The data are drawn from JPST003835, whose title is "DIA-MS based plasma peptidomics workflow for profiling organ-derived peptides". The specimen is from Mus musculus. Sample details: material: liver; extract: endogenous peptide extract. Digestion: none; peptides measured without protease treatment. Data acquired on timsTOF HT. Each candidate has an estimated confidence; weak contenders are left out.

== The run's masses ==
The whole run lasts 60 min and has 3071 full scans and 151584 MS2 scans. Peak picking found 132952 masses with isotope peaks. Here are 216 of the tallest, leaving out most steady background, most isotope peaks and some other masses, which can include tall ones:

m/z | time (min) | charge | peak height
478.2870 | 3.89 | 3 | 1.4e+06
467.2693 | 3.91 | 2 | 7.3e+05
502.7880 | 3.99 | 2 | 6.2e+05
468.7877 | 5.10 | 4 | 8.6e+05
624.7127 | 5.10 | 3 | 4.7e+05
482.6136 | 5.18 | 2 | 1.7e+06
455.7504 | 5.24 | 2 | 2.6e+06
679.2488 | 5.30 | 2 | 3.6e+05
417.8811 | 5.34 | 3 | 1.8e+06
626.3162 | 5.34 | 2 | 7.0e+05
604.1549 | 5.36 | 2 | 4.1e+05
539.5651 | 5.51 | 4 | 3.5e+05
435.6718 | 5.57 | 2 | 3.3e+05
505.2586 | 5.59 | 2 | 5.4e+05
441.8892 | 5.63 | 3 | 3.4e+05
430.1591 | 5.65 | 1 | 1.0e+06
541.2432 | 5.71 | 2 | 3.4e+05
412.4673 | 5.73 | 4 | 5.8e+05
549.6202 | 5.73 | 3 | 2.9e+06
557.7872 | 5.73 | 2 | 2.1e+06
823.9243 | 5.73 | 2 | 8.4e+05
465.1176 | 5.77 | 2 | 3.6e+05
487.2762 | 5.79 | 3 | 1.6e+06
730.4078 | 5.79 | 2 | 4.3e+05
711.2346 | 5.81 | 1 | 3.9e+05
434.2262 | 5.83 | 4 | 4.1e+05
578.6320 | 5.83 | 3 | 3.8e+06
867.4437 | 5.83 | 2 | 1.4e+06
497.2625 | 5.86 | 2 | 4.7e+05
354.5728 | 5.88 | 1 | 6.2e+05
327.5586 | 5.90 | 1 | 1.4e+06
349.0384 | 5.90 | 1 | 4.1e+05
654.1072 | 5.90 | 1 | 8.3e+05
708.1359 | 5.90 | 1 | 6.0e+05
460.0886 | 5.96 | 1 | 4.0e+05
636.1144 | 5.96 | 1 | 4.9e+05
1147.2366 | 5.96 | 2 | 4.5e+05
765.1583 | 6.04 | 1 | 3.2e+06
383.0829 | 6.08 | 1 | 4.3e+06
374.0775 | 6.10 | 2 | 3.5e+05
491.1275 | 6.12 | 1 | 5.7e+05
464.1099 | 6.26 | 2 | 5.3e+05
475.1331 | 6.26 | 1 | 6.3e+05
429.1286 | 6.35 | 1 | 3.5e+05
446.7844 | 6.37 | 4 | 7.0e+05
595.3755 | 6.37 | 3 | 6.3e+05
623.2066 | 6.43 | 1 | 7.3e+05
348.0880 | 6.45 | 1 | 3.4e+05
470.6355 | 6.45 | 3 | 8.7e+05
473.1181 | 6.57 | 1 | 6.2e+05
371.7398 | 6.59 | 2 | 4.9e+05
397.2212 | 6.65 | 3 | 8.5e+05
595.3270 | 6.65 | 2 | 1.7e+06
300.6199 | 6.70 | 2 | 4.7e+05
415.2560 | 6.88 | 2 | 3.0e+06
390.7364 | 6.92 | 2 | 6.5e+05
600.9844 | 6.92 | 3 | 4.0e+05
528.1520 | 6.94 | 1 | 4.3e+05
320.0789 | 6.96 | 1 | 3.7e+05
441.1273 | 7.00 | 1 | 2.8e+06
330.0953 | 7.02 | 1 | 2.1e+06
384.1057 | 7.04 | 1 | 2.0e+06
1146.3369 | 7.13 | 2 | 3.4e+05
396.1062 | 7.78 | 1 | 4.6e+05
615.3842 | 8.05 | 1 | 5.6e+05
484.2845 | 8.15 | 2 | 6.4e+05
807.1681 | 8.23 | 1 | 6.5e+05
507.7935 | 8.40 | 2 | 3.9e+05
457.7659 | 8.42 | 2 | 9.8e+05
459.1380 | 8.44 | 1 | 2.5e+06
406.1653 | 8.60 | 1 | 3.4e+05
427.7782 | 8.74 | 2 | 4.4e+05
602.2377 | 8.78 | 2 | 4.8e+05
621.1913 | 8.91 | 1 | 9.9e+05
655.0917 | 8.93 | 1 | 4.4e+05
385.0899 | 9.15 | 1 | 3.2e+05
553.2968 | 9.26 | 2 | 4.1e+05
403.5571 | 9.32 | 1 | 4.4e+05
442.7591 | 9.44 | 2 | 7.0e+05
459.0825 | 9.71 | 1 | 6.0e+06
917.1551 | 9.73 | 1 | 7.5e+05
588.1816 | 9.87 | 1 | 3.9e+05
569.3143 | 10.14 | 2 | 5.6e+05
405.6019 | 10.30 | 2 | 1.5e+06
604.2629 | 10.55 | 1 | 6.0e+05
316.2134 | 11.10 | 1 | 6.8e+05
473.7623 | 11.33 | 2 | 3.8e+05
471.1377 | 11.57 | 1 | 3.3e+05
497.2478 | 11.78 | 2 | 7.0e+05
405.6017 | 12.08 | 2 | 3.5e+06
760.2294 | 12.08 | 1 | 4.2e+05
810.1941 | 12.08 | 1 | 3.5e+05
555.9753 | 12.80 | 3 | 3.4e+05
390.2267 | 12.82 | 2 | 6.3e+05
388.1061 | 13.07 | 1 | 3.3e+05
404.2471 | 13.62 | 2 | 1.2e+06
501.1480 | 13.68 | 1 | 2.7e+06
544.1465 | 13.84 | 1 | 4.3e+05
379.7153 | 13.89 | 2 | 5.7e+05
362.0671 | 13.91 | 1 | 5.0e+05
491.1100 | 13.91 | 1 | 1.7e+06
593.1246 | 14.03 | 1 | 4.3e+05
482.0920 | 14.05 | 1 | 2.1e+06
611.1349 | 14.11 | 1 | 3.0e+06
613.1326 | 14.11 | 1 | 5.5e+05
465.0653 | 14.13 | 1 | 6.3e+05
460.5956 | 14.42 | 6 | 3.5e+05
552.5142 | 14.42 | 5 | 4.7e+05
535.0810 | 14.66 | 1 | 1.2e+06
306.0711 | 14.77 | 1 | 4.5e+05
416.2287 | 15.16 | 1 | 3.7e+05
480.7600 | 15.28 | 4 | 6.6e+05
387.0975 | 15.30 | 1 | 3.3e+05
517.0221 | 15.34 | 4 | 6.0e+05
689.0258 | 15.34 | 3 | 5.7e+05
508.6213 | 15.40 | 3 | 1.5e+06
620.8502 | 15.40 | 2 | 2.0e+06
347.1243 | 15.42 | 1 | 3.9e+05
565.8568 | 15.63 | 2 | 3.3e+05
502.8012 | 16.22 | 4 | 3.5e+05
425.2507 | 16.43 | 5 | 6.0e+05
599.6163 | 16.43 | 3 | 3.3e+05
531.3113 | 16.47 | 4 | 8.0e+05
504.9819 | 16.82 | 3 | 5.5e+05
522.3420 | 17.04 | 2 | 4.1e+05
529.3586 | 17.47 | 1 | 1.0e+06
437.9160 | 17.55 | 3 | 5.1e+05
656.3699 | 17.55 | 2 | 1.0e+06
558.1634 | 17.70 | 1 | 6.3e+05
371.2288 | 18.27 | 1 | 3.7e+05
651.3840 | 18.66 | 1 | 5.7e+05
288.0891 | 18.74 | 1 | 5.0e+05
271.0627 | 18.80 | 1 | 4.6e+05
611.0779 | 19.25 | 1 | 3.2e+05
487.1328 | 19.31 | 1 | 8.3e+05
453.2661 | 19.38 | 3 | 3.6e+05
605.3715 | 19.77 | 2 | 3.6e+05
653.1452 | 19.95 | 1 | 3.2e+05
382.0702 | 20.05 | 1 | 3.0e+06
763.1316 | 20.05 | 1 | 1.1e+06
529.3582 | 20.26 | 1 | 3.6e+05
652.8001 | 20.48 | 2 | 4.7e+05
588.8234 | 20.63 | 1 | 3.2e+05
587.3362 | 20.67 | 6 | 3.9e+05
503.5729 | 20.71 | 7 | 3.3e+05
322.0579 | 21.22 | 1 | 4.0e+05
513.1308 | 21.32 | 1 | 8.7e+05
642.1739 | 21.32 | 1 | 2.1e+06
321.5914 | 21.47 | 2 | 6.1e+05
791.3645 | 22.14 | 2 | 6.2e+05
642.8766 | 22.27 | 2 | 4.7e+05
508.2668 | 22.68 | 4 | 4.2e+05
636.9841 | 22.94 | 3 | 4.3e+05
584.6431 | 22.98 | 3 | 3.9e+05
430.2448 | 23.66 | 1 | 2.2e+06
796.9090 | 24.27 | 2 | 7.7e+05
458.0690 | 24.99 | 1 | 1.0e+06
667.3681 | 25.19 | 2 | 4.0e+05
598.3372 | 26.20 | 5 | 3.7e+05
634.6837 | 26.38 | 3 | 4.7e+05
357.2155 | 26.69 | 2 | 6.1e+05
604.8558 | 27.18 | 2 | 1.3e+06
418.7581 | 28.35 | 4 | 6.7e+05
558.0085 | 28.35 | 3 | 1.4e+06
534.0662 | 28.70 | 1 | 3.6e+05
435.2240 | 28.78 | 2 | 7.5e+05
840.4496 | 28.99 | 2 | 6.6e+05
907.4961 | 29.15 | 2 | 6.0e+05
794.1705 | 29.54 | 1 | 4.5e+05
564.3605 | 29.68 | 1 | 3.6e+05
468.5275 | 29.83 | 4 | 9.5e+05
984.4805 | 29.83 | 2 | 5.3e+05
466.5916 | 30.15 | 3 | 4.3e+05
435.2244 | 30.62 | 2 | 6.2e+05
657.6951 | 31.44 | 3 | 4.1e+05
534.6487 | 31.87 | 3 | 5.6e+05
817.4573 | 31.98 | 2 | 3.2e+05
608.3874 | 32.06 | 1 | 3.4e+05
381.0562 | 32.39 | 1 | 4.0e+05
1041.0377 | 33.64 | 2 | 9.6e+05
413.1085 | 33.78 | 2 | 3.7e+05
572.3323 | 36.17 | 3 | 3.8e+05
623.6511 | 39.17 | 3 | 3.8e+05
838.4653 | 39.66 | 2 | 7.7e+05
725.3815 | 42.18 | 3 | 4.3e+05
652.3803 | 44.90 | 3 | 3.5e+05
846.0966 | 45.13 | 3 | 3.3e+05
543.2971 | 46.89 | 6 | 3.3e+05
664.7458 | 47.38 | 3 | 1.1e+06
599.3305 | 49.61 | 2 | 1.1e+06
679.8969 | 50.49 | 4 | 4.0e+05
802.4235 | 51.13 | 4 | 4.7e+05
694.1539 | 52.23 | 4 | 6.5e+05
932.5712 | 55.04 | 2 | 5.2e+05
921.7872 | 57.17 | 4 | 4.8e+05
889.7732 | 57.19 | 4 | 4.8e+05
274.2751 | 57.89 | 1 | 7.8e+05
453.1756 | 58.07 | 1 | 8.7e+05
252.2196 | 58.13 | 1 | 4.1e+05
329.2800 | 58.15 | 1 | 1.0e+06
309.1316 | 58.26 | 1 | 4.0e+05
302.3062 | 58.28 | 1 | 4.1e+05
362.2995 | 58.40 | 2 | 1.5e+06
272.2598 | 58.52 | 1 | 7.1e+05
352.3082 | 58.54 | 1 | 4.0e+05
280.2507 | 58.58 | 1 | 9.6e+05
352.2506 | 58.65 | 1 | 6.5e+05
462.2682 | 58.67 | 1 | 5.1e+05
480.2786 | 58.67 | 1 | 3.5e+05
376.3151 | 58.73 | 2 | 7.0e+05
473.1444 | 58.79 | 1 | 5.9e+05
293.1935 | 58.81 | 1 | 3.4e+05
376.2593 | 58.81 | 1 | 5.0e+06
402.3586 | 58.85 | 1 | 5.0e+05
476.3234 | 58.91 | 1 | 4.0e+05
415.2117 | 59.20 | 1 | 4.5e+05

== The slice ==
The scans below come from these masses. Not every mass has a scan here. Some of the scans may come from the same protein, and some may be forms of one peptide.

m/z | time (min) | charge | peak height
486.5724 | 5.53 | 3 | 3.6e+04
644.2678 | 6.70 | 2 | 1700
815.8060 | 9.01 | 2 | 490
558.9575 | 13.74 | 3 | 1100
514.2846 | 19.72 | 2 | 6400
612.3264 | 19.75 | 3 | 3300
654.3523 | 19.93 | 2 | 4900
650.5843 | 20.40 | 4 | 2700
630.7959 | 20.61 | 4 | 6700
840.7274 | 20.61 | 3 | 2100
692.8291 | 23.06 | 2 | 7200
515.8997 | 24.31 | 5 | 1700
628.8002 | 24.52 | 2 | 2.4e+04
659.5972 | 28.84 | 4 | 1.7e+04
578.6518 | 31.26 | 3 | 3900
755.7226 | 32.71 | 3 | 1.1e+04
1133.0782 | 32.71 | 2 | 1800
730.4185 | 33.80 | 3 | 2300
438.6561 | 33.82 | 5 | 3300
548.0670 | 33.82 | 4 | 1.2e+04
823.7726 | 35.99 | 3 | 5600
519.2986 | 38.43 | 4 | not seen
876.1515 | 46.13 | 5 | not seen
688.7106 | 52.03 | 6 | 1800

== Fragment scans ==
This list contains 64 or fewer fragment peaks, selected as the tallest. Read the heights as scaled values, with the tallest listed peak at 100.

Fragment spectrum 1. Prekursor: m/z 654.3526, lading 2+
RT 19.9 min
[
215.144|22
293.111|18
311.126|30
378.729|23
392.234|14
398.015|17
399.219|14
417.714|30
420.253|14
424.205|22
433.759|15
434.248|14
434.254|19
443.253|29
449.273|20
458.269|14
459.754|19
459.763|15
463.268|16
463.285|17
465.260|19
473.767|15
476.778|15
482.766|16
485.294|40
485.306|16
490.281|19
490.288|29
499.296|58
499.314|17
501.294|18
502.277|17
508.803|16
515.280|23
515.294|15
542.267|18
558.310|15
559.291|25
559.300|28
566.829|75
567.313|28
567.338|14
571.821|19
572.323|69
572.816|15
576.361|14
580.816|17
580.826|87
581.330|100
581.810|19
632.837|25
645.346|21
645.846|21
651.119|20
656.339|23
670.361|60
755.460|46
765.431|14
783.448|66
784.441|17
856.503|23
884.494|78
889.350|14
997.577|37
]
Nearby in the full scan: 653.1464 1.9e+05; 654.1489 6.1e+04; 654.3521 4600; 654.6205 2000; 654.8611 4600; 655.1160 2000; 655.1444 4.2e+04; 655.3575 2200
Peak labels: y2-H2O = 293.11, y2 = 311.13, b7^2+ = 392.23, y3 = 424.21, b9-H2O^2+ = 490.29, b9^2+ = 499.30, b5 = 542.27, b10-H2O^2+ = 571.82, b10^2+ = 580.83, b10^2+ isotope = 581.33, precursor-H2O^2+ = 645.35, precursor-NH3^2+ = 645.85, b6 = 670.36, b7-H2O = 765.43, b7 = 783.45, a8 = 856.50, b8 = 884.49, b9 = 997.58
Call: [Acetyl]-AQRSGKITLYE
Probability correct: 99%

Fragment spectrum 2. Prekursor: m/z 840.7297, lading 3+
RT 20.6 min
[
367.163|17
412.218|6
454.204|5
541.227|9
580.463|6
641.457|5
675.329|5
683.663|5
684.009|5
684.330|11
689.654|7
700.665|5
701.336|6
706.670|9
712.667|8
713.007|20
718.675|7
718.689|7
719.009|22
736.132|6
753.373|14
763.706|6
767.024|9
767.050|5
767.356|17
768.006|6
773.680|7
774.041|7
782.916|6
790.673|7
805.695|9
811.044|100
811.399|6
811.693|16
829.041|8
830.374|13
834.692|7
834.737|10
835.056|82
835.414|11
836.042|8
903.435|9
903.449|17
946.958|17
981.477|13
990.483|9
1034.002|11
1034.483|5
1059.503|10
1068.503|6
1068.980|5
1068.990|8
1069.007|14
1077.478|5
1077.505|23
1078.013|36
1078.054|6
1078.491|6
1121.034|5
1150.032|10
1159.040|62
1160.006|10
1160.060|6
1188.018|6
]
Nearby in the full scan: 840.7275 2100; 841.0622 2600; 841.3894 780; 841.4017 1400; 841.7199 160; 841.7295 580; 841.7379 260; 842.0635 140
Peak labels: y3 = 367.16, b4 = 412.22, y5 = 541.23, b13^2+ = 753.37, precursor-NH3^3+ = 835.06, b17^2+ = 903.44, b18^2+ = 946.96, b19-H2O^2+ = 981.48, b19^2+ = 990.48, b20^2+ = 1034.00, b21-H2O^2+ = 1068.50, b21-NH3^2+ = 1068.99, b21-H2O^2+ isotope = 1069.01, b21^2+ = 1077.51, b21^2+ isotope = 1078.01, b22-H2O^2+ = 1150.03, b22^2+ = 1159.04, y23-NH3^2+ = 1188.02
Call: KPGEFIHTNWTGHGGSVSSSSYNA
Probability correct: 90%

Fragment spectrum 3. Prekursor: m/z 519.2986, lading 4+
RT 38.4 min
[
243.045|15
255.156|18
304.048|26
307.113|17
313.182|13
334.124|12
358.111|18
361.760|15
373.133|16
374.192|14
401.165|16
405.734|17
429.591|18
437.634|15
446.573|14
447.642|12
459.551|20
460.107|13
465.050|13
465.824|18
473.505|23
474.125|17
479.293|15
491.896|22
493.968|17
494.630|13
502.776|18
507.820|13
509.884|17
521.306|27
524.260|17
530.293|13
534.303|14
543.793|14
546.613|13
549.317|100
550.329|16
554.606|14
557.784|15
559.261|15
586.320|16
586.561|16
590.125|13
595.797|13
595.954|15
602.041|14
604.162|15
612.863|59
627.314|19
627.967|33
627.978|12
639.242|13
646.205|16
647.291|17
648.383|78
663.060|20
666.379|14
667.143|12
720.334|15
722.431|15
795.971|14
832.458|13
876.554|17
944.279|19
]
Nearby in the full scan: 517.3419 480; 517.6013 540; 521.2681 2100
Peak labels: y5 = 549.32, y11^2+ = 586.32, b11^2+ = 612.86, y6 = 648.38
Call: KVQPTHVIHLAAMVGGLFR
Probability correct: 60%
Could also be: RAWGLRLGRGAGGGHRLARG - 10%
Another sequence also explains some of the peaks.

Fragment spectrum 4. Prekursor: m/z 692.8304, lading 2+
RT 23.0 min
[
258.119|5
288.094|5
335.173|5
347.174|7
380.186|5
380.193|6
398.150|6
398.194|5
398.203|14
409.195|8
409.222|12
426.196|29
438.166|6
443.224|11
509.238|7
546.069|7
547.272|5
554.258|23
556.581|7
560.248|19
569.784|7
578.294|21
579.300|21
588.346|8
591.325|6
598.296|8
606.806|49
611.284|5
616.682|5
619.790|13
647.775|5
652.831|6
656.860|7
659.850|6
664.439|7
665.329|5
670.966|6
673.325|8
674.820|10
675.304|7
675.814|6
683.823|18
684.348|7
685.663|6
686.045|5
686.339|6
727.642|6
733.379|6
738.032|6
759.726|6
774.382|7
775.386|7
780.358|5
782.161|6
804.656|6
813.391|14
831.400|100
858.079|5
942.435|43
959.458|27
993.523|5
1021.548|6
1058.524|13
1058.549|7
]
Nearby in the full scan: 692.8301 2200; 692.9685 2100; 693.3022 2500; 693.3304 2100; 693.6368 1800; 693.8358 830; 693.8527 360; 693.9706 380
Peak labels: a5 = 398.20, internal GTIH = 409.22, b5 = 426.20, b6 = 554.26, y4 = 560.25, y10-NH3^2+ = 569.78, y10^2+ = 578.29, y11-NH3^2+ = 598.30, y11^2+ = 606.81, b7 = 611.28, b12^2+ = 619.79, y5 = 673.33, precursor-H2O^2+ = 683.82, y6 = 774.38, y7-H2O = 813.39, y7 = 831.40, y8-NH3 = 942.44, y8 = 959.46, y9 = 1058.52
Call: GDGPVQGTIHFEQ
Probability correct: 99%

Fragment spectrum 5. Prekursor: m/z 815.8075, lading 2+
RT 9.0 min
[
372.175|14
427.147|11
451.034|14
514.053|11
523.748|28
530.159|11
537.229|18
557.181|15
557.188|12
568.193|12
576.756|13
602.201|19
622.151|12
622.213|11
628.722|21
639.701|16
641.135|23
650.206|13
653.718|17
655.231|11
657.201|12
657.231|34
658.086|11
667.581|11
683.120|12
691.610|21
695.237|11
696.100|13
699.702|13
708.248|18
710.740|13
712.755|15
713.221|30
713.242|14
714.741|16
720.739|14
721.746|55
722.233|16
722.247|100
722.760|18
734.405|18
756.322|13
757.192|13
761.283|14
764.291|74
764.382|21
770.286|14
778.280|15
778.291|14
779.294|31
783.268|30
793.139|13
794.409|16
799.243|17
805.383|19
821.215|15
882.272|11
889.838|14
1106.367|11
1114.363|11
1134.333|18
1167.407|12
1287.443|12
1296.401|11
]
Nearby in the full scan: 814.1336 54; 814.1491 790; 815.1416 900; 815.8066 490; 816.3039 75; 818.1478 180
Peak labels: b4-H2O = 427.15, b6-H2O = 657.20, b11^2+ = 657.23, b12-NH3^2+ = 713.24, b12^2+ = 721.75, b13^2+ = 778.29, b11-NH3 = 1296.40
Call: EAEDDDDHQEEELG
Probability correct: 60%

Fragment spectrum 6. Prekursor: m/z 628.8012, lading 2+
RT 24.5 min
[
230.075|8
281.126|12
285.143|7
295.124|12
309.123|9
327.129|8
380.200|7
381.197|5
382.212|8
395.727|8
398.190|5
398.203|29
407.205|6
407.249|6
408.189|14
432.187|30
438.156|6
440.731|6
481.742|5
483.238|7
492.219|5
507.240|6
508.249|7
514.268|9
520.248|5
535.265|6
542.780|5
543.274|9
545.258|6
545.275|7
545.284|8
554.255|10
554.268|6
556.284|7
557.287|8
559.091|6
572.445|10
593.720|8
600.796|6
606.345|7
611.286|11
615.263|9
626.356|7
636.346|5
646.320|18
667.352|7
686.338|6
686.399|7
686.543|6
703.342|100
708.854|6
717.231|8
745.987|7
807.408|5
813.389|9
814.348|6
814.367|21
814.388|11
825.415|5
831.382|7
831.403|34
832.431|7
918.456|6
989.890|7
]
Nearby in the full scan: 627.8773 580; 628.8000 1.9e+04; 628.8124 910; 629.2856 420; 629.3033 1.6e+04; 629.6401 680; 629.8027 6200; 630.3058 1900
Compared with scan 4, the neutral mass is about 128.06 Da lighter. Shared peaks include scan 4's b6 and b7. Moved by the same mass: scan 4's y4 to 432.19 (y3 here), y5 to 545.28 (y4 here), y6 to 646.32 (y5 here), y7 to 703.34 (y6 here), y8 to 831.40 (y7 here).
Peak labels: b3 = 230.08, y2 = 295.12, b4-H2O = 309.12, b4 = 327.13, internal GPVQ = 382.21, y7-H2O^2+ = 407.21, b5-H2O = 408.19, y3 = 432.19, b10^2+ = 481.74, y9^2+ = 514.27, y10^2+ = 542.78, y4 = 545.28, b6 = 554.26, b7 = 611.29, y5 = 646.32, y6 = 703.34, b9-H2O = 807.41, y7-H2O = 813.39, y7-NH3 = 814.37, b9 = 825.42, y7 = 831.40
Call: GDGPVQGTIHFE
Probability correct: 99%

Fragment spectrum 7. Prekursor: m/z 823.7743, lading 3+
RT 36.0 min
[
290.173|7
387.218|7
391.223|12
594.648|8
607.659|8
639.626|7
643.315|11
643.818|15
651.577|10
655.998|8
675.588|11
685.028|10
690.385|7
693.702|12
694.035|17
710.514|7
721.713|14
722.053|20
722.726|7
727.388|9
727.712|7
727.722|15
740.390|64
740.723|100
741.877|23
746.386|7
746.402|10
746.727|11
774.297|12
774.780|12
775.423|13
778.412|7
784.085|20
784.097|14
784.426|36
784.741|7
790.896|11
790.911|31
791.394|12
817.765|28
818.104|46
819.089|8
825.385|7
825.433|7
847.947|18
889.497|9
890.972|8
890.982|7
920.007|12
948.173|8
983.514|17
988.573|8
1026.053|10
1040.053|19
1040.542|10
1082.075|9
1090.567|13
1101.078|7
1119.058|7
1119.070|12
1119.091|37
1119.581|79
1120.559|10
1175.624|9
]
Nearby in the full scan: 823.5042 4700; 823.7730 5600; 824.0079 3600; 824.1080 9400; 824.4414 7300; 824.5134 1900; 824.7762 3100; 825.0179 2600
Peak labels: y3 = 290.17, y4 = 391.22, b12^2+ = 643.32, b12^2+ isotope = 643.82, b15^2+ = 790.91, precursor-H2O^3+ = 817.77, precursor-NH3^3+ = 818.10, y9 = 889.50, b17^2+ = 890.97, b19^2+ = 983.51, y10 = 988.57, b20^2+ = 1040.05, b21-NH3^2+ = 1082.08, b21^2+ = 1090.57, b22^2+ = 1119.09, b23^2+ = 1175.62
Call: GTIHFEQKASGEPVVLSGQITGLT
Probability correct: 90%

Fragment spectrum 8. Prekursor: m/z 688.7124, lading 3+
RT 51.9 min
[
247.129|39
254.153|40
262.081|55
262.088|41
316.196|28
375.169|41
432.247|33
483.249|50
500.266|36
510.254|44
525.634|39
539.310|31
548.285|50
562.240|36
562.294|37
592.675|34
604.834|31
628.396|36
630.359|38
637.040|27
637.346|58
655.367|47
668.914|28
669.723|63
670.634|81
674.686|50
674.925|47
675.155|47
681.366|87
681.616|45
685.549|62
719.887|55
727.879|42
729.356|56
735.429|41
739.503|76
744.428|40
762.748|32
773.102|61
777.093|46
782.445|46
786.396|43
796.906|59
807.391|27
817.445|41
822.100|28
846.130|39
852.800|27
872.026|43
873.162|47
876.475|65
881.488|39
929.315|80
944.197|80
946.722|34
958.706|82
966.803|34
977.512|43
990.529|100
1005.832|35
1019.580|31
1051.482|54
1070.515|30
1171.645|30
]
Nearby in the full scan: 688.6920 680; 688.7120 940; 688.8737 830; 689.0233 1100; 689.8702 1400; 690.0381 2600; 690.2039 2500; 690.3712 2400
Peak labels: no ion series assigned
Call: unidentified

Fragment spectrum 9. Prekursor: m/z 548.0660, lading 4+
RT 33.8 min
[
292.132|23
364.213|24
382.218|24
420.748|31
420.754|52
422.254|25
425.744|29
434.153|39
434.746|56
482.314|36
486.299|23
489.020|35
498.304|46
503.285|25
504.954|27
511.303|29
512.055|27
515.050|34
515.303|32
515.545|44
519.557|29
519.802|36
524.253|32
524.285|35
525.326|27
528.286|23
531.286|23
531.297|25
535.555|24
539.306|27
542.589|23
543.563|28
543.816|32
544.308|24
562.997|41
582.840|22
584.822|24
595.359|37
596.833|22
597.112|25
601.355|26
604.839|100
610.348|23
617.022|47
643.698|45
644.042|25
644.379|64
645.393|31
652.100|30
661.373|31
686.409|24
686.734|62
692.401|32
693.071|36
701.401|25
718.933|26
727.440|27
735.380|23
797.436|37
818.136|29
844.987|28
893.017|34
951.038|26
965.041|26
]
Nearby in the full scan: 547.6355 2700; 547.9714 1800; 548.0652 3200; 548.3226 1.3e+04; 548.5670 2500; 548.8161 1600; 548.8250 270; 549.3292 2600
Peak labels: b8-H2O^2+ = 425.74, b8^2+ = 434.75, b5 = 498.30, y4 = 503.29, precursor-H2O^4+ = 543.56, precursor-NH3^4+ = 543.82, b15^3+ = 563.00, y10^2+ = 604.84, b17^3+ = 643.70, y11^2+ = 661.37, b18^3+ = 686.41, y18^3+ = 701.40, b17^2+ = 965.04
Call: SGPKKQELLDALIRHLEKN
Probability correct: 90%

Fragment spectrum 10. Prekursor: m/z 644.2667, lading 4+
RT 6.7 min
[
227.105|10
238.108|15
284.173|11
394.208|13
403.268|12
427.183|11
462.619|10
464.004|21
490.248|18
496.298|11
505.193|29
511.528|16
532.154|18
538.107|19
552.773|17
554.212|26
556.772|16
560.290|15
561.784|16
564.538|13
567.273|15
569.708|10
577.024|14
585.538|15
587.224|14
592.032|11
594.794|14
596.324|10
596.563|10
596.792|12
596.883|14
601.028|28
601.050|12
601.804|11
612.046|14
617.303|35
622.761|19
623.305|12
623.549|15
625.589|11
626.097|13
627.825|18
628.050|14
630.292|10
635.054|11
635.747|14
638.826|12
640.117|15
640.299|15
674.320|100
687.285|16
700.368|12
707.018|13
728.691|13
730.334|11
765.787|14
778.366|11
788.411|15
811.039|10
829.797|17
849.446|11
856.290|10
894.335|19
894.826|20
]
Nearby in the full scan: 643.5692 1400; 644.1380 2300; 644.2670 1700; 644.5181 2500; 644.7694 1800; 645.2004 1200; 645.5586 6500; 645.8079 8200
Peak labels: b4^2+ = 238.11, y8^2+ = 394.21, y6 = 617.30, y7 = 674.32, b14^2+ = 829.80, b15^2+ = 894.34
Call: HAHEAEDDDDHQEEELGADRGAQ
Probability correct: 60%

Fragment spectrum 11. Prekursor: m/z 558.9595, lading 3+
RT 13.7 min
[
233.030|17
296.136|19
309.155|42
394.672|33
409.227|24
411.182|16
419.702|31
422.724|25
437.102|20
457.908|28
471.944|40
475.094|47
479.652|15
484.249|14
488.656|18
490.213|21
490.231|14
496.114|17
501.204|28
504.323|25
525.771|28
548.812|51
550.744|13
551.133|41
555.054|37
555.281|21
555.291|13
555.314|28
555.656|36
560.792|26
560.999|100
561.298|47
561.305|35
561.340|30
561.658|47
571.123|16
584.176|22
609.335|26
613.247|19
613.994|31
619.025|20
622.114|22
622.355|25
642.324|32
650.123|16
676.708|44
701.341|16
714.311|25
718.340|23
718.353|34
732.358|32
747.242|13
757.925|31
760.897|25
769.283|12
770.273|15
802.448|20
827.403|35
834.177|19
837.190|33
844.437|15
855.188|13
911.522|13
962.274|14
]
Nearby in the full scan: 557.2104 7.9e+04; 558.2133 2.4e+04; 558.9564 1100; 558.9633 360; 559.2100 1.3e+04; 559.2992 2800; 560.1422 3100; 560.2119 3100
Peak labels: b5^2+ = 309.16, b7^2+ = 422.72, y4 = 484.25, y5 = 555.29, b9^2+ = 560.79, b6-NH3 = 714.31, y6 = 718.35, b7-NH3 = 827.40, b7 = 844.44
Call: KTSHYNILYAAEKH
Probability correct: 90%

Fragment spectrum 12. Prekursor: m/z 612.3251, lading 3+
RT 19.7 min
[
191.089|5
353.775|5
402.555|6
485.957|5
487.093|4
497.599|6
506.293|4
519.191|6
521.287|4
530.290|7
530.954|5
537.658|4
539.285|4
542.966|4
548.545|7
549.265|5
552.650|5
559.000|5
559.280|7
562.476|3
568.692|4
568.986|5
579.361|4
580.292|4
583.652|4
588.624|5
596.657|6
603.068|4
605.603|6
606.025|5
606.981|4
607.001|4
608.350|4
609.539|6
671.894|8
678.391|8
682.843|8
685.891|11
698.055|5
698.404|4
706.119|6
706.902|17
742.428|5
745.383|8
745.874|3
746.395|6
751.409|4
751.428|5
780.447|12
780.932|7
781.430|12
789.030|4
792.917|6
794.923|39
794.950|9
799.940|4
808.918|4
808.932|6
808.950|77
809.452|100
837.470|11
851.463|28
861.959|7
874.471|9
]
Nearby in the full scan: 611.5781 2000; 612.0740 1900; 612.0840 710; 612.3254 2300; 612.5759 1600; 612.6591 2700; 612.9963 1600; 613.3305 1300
Peak labels: b10^2+ = 539.29, y12^2+ = 678.39, y13^2+ = 706.90, b14^2+ = 745.38, y14^2+ = 780.45, b15^2+ = 794.92, y15-H2O^2+ = 799.94, y15^2+ = 808.95, y15^2+ isotope = 809.45, b16^2+ = 851.46, y16^2+ = 874.47
Call: SMGFGAERKIRQAGVID
Probability correct: 99%

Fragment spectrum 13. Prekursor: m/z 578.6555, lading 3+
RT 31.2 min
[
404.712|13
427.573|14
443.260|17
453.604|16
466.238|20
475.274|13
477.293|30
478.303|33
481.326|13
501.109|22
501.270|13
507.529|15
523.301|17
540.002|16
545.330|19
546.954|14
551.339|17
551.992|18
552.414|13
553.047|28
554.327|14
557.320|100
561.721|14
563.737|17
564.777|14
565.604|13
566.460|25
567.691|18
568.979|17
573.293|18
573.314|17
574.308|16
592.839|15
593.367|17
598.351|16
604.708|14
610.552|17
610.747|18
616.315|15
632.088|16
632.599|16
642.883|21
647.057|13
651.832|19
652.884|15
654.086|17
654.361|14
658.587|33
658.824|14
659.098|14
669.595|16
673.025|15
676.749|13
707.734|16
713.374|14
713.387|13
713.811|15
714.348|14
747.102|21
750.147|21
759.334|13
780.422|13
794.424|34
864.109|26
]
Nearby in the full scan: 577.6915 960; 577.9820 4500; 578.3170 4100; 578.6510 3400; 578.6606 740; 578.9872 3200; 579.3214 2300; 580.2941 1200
Peak labels: no ion series assigned
Call: unassigned

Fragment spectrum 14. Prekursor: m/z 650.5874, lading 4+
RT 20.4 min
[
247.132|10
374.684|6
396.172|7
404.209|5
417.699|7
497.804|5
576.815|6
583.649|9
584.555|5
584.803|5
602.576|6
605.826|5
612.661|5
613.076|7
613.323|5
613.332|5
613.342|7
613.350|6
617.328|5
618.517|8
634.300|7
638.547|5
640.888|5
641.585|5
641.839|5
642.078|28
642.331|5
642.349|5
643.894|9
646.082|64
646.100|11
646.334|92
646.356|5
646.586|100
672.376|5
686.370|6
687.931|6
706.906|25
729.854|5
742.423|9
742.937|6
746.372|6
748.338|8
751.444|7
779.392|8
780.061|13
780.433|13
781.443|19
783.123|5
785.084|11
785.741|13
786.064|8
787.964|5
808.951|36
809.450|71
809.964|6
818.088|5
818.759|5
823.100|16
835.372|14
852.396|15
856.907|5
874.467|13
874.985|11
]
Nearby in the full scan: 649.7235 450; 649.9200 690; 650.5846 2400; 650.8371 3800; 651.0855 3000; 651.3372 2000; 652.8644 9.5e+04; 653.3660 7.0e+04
Against scan 12, this peptide measures about 764.37 Da heavier. Shared peaks include that scan's y13^2+, y14^2+, y15^2+ and y16^2+.
Peak labels: y2 = 247.13, b8-H2O^2+ = 417.70, b6-NH3 = 634.30, precursor-H2O^4+ = 646.08, precursor-NH3^4+ = 646.33, precursor-NH3^4+ isotope = 646.59, y13^2+ = 706.91, b7-NH3 = 748.34, y14^2+ = 780.43, b22^3+ = 785.08, y15^2+ = 808.95, b8-NH3 = 835.37, b8 = 852.40, y16^2+ = 874.47
Call: QPRGPDNSMGFGAERKIRQAGVID
Probability correct: 60%

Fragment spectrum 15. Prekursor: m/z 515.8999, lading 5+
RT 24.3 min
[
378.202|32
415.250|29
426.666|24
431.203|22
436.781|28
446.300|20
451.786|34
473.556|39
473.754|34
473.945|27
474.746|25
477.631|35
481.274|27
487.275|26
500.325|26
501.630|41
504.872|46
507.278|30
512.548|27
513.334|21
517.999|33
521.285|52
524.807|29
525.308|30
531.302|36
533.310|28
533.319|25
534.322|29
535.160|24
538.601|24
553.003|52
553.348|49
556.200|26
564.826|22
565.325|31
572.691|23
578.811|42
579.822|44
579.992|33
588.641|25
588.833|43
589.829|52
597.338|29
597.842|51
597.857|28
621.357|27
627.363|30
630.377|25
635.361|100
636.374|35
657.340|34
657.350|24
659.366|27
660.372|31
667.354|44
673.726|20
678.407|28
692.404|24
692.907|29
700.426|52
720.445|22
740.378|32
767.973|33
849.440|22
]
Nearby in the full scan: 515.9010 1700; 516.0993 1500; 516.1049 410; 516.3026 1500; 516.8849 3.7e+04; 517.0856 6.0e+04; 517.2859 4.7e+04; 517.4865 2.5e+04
Peak labels: y7^2+ = 451.79, b8^2+ = 473.75, y11^3+ = 473.95, y8-NH3^2+ = 524.81, y8-NH3^2+ isotope = 525.31, y8^2+ = 533.31, b10^2+ = 578.81, y9-NH3^2+ = 588.83, y9^2+ = 597.34, b11^2+ = 635.36
Call: SRWFGKPSPLLLQYSVKEKRR
Probability correct: 90%

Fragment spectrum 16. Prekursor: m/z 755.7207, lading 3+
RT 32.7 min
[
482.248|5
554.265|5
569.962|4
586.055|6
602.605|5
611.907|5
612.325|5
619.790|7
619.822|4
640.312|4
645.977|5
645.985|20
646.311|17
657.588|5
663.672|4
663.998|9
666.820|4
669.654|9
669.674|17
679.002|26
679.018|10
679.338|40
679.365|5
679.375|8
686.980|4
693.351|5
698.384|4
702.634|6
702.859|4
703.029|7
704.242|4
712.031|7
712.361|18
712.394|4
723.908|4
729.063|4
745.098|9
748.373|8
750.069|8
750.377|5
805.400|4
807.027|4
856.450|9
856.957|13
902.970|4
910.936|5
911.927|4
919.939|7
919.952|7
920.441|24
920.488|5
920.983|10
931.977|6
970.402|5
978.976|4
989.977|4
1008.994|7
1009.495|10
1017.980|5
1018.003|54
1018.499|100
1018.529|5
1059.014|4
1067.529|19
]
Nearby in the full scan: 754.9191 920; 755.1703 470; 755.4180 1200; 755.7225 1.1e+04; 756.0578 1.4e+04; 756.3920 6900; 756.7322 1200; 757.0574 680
Against scan 4, the neutral mass is about 880.49 Da heavier. Recurring here: that scan's b6 and b12^2+. Moved by the same mass, divided by the ion's charge: scan 4's y10^2+ to 1018.53 (y19^2+ here).
Peak labels: b6 = 554.27, b12^2+ = 619.79, y19^3+ = 679.37, y13-NH3^2+ = 712.36, y16^2+ = 856.45, y16^2+ isotope = 856.96, b18-H2O^2+ = 910.94, b18^2+ = 919.94, y17^2+ = 920.49, y17^2+ isotope = 920.98, b20-H2O^2+ = 1008.99, b20-NH3^2+ = 1009.50, b20^2+ = 1018.00, b20^2+ isotope = 1018.50, y19^2+ = 1018.53, b21-NH3^2+ = 1059.01, b21^2+ = 1067.53
Call: GDGPVQGTIHFEQKASGEPVVL
Probability correct: 90%

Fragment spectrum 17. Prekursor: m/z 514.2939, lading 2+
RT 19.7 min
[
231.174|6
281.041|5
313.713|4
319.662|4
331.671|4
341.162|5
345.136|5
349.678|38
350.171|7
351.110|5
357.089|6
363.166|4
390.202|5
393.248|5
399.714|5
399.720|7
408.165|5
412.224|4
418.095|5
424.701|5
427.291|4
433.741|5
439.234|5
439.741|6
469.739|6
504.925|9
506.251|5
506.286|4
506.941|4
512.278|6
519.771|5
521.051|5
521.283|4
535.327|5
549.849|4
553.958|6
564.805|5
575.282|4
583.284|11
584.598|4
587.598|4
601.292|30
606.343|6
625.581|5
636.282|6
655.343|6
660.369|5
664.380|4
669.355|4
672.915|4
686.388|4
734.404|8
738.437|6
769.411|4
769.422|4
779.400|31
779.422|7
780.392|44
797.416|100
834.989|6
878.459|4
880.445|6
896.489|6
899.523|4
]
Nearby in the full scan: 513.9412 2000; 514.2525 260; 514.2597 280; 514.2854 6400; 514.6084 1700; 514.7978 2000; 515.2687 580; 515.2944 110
Peak labels: y2 = 231.17, b7-NH3^2+ = 341.16, b7^2+ = 349.68, b8-H2O^2+ = 390.20, y4 = 427.29, b9-H2O^2+ = 439.74, b6-H2O = 583.28, b6 = 601.29, a8 = 769.42, b8-H2O = 779.40, b8-NH3 = 780.39, b8 = 797.42, b9 = 896.49, y9 = 899.52
Call: QKASGEPVVL
Probability correct: 99%

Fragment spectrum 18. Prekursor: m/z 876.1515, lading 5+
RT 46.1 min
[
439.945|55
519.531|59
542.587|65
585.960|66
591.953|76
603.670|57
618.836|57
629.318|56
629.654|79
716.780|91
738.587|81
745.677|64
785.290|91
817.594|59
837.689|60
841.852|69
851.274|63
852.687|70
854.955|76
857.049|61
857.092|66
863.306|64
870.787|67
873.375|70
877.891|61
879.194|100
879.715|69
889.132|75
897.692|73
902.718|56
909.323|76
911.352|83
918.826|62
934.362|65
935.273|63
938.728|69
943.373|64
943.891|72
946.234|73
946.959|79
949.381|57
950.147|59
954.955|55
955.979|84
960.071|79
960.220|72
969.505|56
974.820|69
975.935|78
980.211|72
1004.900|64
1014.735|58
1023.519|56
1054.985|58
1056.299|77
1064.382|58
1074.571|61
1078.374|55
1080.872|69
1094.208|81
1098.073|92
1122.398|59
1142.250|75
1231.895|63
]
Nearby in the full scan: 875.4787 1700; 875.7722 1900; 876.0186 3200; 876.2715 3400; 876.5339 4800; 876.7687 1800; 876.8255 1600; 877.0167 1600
Peak labels: no ion series assigned
Call: none found

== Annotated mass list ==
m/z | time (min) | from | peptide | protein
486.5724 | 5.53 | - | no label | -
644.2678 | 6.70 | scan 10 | HAHEAEDDDDHQEEELGADRGAQ (uncertain) | Rbfa, if the peptide is right
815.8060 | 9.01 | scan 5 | EAEDDDDHQEEELG (uncertain) | Rbfa, if the peptide is right
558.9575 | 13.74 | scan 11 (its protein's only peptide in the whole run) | KTSHYNILYAAEKH | Otub2 (rests on one peptide)
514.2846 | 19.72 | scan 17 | QKASGEPVVL | Sod1
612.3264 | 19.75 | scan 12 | SMGFGAERKIRQAGVID | Csde1
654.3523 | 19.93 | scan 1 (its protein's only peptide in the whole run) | [Acetyl]-AQRSGKITLYE | Crygn (rests on one peptide)
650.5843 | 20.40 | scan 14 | QPRGPDNSMGFGAERKIRQAGVID (uncertain) | Csde1, if the peptide is right
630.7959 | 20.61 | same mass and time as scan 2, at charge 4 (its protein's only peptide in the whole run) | KPGEFIHTNWTGHGGSVSSSSYNA | Pgd (rests on one peptide)
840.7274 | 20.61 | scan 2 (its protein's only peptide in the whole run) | KPGEFIHTNWTGHGGSVSSSSYNA | Pgd (rests on one peptide)
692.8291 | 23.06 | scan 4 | GDGPVQGTIHFEQ | Sod1
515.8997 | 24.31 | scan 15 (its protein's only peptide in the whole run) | SRWFGKPSPLLLQYSVKEKRR | Pcgf1 (rests on one peptide)
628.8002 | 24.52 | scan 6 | GDGPVQGTIHFE | Sod1
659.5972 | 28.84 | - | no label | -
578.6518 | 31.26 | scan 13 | no label | -
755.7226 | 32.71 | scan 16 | GDGPVQGTIHFEQKASGEPVVL | Sod1
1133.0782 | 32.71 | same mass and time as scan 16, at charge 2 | GDGPVQGTIHFEQKASGEPVVL | Sod1
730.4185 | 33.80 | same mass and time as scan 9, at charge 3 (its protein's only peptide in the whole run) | SGPKKQELLDALIRHLEKN | Xrcc6 (rests on one peptide)
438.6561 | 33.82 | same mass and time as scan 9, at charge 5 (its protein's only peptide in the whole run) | SGPKKQELLDALIRHLEKN | Xrcc6 (rests on one peptide)
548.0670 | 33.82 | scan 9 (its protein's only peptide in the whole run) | SGPKKQELLDALIRHLEKN | Xrcc6 (rests on one peptide)
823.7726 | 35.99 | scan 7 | GTIHFEQKASGEPVVLSGQITGLT | Sod1
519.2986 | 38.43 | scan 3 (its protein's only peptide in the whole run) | KVQPTHVIHLAAMVGGLFR (uncertain) | Gfus, if the peptide is right (rests on one peptide)
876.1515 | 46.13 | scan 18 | no label | -
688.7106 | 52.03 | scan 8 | no label | -

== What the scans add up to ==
- Scans 4, 6, 7, 16 and 17: 5 peptides of Superoxide dismutase [Cu-Zn] (Sod1, P08228). These scans cover residues 11-40 of its 154 residues.